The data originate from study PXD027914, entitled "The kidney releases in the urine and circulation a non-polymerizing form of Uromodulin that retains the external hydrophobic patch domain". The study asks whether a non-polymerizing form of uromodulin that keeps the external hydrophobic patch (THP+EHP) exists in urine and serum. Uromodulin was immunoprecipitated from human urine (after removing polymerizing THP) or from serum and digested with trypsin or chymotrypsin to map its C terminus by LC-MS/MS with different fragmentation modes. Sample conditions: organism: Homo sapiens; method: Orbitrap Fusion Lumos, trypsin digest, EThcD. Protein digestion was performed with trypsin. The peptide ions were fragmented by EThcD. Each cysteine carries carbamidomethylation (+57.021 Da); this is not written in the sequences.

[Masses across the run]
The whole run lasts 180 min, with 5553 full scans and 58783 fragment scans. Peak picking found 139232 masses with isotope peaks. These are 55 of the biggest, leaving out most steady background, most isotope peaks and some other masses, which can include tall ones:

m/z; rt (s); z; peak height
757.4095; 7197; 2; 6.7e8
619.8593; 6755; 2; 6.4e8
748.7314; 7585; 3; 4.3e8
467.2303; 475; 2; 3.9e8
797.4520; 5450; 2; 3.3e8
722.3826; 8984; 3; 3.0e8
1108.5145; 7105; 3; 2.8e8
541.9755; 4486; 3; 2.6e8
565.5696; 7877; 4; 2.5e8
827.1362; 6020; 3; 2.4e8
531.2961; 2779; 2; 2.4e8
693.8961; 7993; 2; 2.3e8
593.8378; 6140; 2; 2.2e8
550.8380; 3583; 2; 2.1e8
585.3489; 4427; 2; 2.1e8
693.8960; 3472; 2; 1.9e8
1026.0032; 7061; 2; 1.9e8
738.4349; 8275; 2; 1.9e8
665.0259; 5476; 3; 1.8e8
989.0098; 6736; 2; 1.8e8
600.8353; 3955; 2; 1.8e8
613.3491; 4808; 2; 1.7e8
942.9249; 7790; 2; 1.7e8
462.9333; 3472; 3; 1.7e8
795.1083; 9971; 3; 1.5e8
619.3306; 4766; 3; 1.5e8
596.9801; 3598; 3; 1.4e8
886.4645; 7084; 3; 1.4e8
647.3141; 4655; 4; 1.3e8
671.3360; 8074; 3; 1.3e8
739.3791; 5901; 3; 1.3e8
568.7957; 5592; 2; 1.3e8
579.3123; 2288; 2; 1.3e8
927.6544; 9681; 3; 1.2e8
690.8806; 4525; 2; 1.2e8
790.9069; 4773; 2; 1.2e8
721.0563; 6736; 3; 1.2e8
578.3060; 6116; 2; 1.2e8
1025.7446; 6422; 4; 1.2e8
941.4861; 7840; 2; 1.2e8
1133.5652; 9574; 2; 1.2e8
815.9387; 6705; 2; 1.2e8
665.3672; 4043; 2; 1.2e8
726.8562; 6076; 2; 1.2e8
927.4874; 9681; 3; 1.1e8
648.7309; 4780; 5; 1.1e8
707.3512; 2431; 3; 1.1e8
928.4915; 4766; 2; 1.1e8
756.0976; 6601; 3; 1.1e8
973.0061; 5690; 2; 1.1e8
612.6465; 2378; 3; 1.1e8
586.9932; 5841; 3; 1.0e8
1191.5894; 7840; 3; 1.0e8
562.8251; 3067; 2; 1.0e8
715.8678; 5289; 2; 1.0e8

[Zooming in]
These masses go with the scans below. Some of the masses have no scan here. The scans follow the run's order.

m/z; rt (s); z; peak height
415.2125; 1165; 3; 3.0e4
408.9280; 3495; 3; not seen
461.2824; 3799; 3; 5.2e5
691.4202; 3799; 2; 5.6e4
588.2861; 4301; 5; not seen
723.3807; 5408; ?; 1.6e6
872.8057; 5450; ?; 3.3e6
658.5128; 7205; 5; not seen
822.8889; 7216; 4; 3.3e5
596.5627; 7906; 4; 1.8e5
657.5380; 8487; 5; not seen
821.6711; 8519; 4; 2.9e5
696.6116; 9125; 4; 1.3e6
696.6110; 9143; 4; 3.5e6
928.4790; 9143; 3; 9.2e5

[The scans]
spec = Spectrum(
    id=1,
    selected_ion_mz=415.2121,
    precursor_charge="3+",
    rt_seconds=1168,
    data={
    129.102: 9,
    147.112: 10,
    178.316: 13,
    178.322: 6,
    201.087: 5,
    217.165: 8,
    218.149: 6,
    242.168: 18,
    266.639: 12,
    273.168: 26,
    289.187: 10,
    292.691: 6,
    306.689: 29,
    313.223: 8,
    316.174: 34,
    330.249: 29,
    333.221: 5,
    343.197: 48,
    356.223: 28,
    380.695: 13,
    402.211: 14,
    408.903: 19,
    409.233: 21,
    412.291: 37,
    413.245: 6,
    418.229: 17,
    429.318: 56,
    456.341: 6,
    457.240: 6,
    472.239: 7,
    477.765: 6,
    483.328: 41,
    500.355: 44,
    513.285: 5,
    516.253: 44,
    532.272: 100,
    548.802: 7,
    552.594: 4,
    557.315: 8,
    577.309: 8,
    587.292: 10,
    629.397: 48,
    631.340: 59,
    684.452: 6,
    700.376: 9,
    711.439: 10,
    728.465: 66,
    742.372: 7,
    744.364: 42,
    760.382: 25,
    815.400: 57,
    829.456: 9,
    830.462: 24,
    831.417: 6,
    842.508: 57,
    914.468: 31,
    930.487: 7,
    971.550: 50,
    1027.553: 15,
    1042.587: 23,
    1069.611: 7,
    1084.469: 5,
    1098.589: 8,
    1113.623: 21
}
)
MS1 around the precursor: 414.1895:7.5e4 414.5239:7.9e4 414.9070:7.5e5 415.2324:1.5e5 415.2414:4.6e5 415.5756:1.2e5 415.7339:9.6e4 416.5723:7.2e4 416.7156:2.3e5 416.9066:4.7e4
Candidate: no reliable match
A peptide near this m/z would explain some peaks: KAIVAEVNEAAK, charge 3, m/z 414.91; its peaks: y1 147.112, y2 218.149, y3 289.187, b3 313.223, b4 412.291, y4 418.229, b5 483.328, y5 532.272, y6 631.340, b7 711.439, y7 760.382, y8 831.417, y9 930.487

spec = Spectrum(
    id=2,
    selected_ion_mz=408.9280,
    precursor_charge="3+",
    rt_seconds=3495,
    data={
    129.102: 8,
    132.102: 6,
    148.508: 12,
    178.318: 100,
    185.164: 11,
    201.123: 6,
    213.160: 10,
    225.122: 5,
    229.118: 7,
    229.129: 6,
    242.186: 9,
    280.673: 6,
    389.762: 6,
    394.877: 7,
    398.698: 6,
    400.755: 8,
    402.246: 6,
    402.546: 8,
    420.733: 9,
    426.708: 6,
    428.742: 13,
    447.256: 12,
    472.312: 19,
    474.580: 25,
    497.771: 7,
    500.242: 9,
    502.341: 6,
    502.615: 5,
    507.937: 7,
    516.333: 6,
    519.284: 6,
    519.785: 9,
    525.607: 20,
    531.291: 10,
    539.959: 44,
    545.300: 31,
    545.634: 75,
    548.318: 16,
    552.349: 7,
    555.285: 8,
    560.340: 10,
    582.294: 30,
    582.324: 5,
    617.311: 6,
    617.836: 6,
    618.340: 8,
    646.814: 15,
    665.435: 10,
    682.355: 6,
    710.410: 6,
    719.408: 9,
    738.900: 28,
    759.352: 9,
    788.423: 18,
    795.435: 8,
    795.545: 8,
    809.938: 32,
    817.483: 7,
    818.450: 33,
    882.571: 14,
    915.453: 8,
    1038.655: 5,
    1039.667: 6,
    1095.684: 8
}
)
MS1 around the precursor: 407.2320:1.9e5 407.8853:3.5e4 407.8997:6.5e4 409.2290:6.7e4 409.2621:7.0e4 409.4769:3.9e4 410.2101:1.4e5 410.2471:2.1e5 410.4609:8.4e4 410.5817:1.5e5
Candidate: KVAVPGLISVGGK (0.90)
Annotated peaks:
y1-H2O: 129.102
y6++: 280.673
b8++: 389.762
y5: 447.256
b6: 552.349
y6: 560.340
b7: 665.435
c8: 795.545
c9: 882.571
c12: 1095.684

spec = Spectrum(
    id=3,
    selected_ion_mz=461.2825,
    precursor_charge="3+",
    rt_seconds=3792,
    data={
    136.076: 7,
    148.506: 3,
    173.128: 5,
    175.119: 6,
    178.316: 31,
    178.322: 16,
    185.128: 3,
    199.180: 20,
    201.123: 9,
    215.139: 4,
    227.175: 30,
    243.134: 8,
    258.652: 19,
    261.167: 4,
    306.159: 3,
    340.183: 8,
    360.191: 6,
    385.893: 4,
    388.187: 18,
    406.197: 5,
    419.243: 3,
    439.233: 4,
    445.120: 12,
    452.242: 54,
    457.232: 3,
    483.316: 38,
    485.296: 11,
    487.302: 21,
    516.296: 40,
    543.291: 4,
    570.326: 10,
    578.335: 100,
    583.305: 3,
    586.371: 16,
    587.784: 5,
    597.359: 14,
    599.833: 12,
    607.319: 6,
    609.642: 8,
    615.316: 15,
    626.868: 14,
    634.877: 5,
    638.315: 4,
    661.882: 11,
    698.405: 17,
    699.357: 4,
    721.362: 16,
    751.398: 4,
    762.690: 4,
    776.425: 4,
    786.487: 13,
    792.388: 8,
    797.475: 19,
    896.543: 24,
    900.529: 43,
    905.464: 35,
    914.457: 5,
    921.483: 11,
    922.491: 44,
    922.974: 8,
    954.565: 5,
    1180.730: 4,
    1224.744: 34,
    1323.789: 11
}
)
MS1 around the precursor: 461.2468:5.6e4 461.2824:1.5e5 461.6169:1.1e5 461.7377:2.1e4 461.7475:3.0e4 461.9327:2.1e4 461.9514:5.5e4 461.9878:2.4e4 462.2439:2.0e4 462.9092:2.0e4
Candidate: LIWGVVTNKPVR (0.99)
Annotated peaks:
internal VT-CO: 173.128
y1: 175.119
a2: 199.180
internal VT: 201.123
b2: 227.175
y10+++: 385.893
z4: 483.316
y9++: 485.296
c4: 487.302
z10++: 570.326
y10++: 578.335
c5: 586.371
z5: 597.359
z11++: 626.868
y11++: 634.877
z6: 698.405
c7: 786.487
z7: 797.475
z8: 896.543
c8: 900.529
c11: 1224.744

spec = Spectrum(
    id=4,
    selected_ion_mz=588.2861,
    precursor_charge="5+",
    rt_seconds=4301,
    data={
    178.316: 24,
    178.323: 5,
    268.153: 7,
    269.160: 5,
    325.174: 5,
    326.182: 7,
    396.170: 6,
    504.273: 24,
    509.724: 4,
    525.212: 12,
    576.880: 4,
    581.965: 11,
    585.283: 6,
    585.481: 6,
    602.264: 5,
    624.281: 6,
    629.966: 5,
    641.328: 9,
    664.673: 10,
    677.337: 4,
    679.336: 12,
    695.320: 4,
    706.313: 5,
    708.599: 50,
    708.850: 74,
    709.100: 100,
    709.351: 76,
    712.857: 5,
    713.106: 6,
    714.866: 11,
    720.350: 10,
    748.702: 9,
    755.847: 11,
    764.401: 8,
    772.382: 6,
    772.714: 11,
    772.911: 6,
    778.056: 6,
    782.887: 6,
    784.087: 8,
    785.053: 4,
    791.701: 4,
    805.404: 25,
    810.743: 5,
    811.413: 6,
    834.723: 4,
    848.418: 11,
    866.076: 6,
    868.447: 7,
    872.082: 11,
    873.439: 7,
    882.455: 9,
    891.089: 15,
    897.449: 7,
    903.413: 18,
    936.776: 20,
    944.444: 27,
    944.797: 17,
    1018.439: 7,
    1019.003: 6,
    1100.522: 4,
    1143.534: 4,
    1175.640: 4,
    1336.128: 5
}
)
Candidate: CAFEVAAHDQGAHVTYIDPVSSQIGHK (0.99)
Annotated peaks:
z2: 268.153
z2+H: 269.160
z3: 325.174
y6-H2O++: 326.182
c3: 396.170
c9++: 509.724
c4: 525.212
c11++: 602.264
c5: 624.281
c17+++: 629.966
z19+++: 679.336
c6: 695.320
c13++: 706.313
z13++: 714.866
z21+++: 748.702
c14++: 755.847
z14++: 764.401
z22+++: 772.382
z22+++ iso1: 772.714
c22+++: 791.701
z23+++: 805.404
y23+++: 810.743
z24+++: 848.418
z16++: 868.447
c24+++: 872.082
c25+++: 891.089
z25+++: 897.449
c8: 903.413
c26+++: 936.776
c17++: 944.444
c9: 1018.439
c21++: 1143.534
c25++: 1336.128

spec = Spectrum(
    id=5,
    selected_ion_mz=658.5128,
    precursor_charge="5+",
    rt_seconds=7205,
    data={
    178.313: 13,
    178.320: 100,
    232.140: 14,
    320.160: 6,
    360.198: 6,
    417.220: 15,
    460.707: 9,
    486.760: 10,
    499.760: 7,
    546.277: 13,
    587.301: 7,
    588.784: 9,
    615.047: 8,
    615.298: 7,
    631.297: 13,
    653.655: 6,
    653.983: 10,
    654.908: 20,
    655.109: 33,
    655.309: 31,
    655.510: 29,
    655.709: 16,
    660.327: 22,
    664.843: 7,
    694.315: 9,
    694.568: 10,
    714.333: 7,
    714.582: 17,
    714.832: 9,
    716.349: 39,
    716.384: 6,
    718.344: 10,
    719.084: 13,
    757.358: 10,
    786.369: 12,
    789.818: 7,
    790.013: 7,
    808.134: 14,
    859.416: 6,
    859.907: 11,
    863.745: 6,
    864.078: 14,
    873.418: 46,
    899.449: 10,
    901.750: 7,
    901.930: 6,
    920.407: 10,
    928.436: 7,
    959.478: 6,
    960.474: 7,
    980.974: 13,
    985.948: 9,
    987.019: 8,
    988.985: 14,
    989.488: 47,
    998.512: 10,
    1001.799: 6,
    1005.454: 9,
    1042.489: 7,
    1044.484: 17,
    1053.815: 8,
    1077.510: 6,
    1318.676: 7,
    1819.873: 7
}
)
Candidate: LNAADPDFAHHLDHLLSWESVSDDSVNQR (0.99)
Annotated peaks:
y3: 417.220
y8++: 460.707
z5: 587.301
precursor-H2O^5: 654.908
precursor-NH3^5: 655.109
precursor-NH3^5 iso1: 655.309
precursor-NH3^5 iso2: 655.510
precursor-NH3^5 iso3: 655.709
c12++: 660.327
c7: 714.333
y6: 718.344
b20+++: 757.358
c14++: 786.369
z15++: 859.907
c16++: 899.449
c24+++: 901.750
y8: 920.407
z16++: 928.436
z17++: 985.948
c27+++: 1001.799
z18++: 1042.489
c28+++: 1044.484
z28+++: 1053.815

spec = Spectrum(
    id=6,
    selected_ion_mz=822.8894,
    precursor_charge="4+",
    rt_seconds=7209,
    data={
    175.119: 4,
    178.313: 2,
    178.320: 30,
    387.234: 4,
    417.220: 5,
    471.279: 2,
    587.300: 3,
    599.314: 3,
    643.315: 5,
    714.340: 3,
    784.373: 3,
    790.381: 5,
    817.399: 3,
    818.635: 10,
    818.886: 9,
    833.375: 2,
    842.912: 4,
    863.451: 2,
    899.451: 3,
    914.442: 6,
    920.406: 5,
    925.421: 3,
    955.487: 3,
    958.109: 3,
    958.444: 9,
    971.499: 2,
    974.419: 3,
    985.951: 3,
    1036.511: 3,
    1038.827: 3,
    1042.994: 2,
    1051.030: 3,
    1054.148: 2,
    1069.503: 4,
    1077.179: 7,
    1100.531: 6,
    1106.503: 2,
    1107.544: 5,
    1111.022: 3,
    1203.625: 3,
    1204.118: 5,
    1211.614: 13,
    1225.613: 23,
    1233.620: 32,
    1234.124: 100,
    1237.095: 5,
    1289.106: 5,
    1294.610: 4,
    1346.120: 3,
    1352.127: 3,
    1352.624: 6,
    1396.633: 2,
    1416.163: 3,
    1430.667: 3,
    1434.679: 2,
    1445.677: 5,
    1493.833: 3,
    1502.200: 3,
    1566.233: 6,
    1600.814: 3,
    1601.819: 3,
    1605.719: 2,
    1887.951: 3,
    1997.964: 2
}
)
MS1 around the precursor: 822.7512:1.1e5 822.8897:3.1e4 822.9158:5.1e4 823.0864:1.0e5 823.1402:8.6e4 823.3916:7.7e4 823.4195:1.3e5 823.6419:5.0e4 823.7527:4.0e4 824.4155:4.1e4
The same neutral mass as scan 5, in a different charge state and at about the same time. Recurring here: scan 5's c7, c16++, y3, y8, z5 and z17++.
Candidate: LNAADPDFAHHLDHLLSWESVSDDSVNQR (0.99)
Annotated peaks:
y1: 175.119
c4: 387.234
y3: 417.220
z5: 587.300
c6: 599.314
c7: 714.340
b21+++: 790.381
precursor-NH3++++: 818.635
precursor-NH3++++ iso1: 818.886
y7: 833.375
c15++: 842.912
c16++: 899.451
y8: 920.406
b26+++: 958.109
b26+++ iso1: 958.444
z17++: 985.951
c10: 1069.503
c19++: 1100.531
y10: 1106.503
z19++: 1111.022
c22++: 1237.095
c23++: 1294.610
z23++: 1346.120
c24++: 1352.127
c24++ iso1: 1352.624
c13: 1434.679
c27++: 1502.200
c28++: 1566.233
z14: 1605.719

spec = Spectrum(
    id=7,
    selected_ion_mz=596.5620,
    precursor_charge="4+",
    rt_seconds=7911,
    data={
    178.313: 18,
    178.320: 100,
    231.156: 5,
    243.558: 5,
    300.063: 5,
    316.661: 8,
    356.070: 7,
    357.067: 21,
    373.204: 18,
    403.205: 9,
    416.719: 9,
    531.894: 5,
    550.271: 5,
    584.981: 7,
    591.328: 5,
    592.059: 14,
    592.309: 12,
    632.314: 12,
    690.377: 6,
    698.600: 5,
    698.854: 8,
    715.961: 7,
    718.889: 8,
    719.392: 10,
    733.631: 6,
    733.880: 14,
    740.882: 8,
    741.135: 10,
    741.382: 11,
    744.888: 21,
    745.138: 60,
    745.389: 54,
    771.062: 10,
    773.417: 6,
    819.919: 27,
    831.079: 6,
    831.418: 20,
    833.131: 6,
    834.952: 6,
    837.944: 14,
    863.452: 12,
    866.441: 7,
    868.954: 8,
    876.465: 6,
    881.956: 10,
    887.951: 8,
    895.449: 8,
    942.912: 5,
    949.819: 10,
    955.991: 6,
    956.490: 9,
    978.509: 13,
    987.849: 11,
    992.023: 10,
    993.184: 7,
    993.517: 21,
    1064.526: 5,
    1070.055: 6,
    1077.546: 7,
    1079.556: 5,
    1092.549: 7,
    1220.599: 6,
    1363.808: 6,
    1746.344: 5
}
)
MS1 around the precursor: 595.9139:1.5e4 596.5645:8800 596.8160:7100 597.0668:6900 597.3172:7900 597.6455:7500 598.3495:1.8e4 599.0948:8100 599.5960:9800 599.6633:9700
Candidate: GRDGFVLSDGAGALVLEELEHAK (0.99)
Annotated peaks:
c2: 231.156
b6++: 316.661
b7++: 373.204
c4: 403.205
b8++: 416.719
c5: 550.271
precursor-H2O++++: 592.059
precursor-NH3++++: 592.309
b6: 632.314
y13++: 690.377
y14++: 718.889
y14++ iso1: 719.392
c16++: 773.417
y16++: 819.919
c17++: 837.944
y17++: 876.465
z21++: 1077.546
c11: 1092.549
c13: 1220.599

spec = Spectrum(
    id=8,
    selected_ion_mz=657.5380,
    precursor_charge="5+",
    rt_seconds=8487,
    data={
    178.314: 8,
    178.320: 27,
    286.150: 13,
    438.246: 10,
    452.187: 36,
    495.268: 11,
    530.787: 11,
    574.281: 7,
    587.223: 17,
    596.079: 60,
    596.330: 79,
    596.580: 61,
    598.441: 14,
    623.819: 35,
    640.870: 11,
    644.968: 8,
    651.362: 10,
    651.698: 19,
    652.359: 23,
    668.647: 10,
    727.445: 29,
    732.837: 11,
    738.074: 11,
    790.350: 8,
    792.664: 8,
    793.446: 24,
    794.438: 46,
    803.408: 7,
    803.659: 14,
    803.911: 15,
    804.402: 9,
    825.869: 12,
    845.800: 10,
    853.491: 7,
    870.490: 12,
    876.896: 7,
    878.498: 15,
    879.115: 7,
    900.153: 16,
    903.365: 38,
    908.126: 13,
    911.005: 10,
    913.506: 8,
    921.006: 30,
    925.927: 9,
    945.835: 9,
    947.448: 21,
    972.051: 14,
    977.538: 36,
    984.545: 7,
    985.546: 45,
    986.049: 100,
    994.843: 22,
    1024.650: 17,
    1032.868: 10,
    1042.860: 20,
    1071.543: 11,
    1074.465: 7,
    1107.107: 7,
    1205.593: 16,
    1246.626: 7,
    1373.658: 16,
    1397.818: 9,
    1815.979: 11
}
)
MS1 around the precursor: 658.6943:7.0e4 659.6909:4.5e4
Candidate: GDMEHYGIPGGPVHDATVVAYLLKPSLFSGR (0.99)
Annotated peaks:
z8++: 438.246
b8++: 452.187
c5: 587.223
y11++: 640.870
b19+++: 644.968
b20+++: 668.647
c14++: 732.837
c15++: 790.350
y23+++: 794.438
c16++: 825.869
z25+++: 845.800
z16++: 853.491
c25+++: 879.115
z26+++: 900.153
b8: 903.365
c26+++: 908.126
z17++: 911.005
c18++: 925.927
c28+++: 994.843
c30+++: 1042.860
c10: 1074.465
c23++: 1205.593

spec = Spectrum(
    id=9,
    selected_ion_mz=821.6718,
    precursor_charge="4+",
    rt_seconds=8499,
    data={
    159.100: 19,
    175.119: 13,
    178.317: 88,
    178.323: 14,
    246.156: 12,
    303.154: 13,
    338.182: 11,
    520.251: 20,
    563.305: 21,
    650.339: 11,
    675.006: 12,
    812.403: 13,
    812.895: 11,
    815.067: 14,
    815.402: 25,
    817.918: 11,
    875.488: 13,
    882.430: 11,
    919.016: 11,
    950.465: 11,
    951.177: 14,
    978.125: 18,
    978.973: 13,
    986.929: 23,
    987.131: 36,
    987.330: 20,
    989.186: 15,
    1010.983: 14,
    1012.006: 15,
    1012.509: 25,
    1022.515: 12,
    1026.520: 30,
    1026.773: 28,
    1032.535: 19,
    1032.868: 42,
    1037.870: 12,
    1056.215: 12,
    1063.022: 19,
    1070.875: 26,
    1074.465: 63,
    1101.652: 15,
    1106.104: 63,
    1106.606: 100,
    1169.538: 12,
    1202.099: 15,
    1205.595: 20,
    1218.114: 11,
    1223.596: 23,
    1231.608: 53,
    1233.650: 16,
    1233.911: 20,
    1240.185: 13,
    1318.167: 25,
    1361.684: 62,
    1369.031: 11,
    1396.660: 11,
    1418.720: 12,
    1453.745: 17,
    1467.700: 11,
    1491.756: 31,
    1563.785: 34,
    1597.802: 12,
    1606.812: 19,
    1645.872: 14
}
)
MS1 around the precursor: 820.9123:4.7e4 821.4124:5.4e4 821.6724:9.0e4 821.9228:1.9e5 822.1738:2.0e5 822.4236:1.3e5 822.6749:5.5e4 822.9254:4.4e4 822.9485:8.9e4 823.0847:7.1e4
Candidate: GDMEHYGIPGGPVHDATVVAYLLKPSLFSGR (0.90)
Annotated peaks:
z1: 159.100
y1: 175.119
z3: 303.154
internal PVHDA: 520.251
z5: 563.305
z6: 650.339
z8: 875.488
y17++: 919.016
y27+++: 951.177
c20++: 1010.983
z29+++: 1032.535
z29+++ iso1: 1032.868
y29+++: 1037.870
z30+++: 1070.875
c10: 1074.465
z10: 1101.652
z21++: 1106.104
z21++ iso1: 1106.606
c23++: 1205.595
c25++: 1318.167
c26++: 1361.684
c28++: 1491.756
c30++: 1563.785

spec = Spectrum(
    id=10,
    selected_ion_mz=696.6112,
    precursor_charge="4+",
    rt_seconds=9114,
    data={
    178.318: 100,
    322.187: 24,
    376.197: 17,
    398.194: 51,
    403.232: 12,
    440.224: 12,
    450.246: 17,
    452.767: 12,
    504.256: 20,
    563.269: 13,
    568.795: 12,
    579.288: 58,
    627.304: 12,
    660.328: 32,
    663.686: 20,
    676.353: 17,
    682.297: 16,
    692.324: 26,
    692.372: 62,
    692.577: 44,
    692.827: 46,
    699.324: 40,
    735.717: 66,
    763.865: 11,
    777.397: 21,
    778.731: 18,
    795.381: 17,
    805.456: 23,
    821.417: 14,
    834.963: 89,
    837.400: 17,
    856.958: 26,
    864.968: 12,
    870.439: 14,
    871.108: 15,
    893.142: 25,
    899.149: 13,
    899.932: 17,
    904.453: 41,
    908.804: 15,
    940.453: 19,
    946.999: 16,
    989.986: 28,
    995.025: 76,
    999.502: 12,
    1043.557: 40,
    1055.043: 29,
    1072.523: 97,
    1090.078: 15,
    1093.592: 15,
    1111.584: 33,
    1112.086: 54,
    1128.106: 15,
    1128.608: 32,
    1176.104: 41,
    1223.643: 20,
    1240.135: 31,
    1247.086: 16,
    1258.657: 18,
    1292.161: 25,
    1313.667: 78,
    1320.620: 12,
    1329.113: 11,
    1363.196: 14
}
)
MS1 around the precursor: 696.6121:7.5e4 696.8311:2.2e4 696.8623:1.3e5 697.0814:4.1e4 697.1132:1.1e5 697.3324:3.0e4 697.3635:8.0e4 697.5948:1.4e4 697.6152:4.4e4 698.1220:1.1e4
Candidate: HDAVCVLPYDPLRDEVVLIEQFR (0.99)
Annotated peaks:
y2: 322.187
b7++: 398.194
y6++: 403.232
c4: 440.224
y3: 450.246
y7++: 452.767
z4: 563.269
y4: 579.288
b16+++: 627.304
b17+++: 660.328
y16+++: 663.686
z5: 676.353
b6: 682.297
y5: 692.372
c6: 699.324
b19+++: 735.717
c13++: 777.397
b20+++: 778.731
b7: 795.381
y6: 805.456
b21+++: 821.417
z14++: 856.958
y14++: 864.968
b22+++: 870.439
b16++: 940.453
b17++: 989.986
y16++: 995.025
z17++: 1043.557
c18++: 1055.043
c9: 1072.523
c19++: 1111.584
c19++ iso1: 1112.086
c20++: 1176.104
c21++: 1240.135
c22++: 1313.667

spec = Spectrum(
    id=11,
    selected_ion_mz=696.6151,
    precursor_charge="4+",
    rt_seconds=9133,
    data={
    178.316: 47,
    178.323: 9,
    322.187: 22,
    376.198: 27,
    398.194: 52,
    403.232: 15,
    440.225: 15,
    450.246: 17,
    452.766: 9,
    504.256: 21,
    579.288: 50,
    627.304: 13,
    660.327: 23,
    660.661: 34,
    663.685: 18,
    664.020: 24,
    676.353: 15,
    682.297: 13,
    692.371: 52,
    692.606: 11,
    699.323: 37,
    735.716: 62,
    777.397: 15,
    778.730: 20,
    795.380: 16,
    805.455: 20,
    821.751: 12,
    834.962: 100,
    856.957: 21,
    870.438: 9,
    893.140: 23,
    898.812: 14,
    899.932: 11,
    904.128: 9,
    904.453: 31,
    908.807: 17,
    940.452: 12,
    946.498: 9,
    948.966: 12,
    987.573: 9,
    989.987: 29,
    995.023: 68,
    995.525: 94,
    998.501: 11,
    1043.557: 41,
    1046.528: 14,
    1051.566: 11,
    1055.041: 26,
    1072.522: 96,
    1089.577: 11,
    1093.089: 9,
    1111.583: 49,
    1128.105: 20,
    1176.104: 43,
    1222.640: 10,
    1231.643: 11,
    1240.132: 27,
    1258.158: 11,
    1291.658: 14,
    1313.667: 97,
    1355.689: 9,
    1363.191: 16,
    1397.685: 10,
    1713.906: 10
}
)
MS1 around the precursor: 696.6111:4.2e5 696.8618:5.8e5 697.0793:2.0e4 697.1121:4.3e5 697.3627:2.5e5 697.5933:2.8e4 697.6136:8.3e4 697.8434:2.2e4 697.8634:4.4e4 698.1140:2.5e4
Same precursor as scan 10 and at about the same time. Shared peaks include scan 10's y6, y6++, y7++, y16++, y16+++, z5, z14++ and z17++.
Candidate: HDAVCVLPYDPLRDEVVLIEQFR (0.90)
Annotated peaks:
y2: 322.187
b7++: 398.194
y6++: 403.232
c4: 440.225
y3: 450.246
y7++: 452.766
y4: 579.288
b16+++: 627.304
b17+++: 660.327
b17+++ iso1: 660.661
y16+++: 663.685
y16+++ iso1: 664.020
z5: 676.353
b6: 682.297
y5: 692.371
c6: 699.323
b19+++: 735.716
c13++: 777.397
b20+++: 778.730
b7: 795.380
y6: 805.455
z14++: 856.957
b22+++: 870.438
b16++: 940.452
y15++: 946.498
c16++: 948.966
z8: 987.573
b17++: 989.987
y16++: 995.023
y16++ iso1: 995.525
c17++: 998.501
z17++: 1043.557
b18++: 1046.528
y17++: 1051.566
c18++: 1055.041
c9: 1072.522
z18++: 1093.089
c19++: 1111.583
c20++: 1176.104
z20++: 1222.640
z10: 1231.643
c21++: 1240.132
z21++: 1258.158
c22++: 1313.667
c12: 1397.685
z14+H: 1713.906

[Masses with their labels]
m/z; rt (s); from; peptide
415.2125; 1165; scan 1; unlabelled
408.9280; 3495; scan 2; KVAVPGLISVGGK
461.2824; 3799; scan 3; LIWGVVTNKPVR
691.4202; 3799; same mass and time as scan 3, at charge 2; LIWGVVTNKPVR
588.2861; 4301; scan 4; CAFEVAAHDQGAHVTYIDPVSSQIGHK
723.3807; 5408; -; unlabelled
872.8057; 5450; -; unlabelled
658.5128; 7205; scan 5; LNAADPDFAHHLDHLLSWESVSDDSVNQR
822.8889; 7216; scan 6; LNAADPDFAHHLDHLLSWESVSDDSVNQR
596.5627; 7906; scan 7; GRDGFVLSDGAGALVLEELEHAK
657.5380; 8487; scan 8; GDMEHYGIPGGPVHDATVVAYLLKPSLFSGR
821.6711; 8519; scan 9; GDMEHYGIPGGPVHDATVVAYLLKPSLFSGR
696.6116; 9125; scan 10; HDAVCVLPYDPLRDEVVLIEQFR
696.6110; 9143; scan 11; HDAVCVLPYDPLRDEVVLIEQFR
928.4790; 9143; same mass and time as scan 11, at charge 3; HDAVCVLPYDPLRDEVVLIEQFR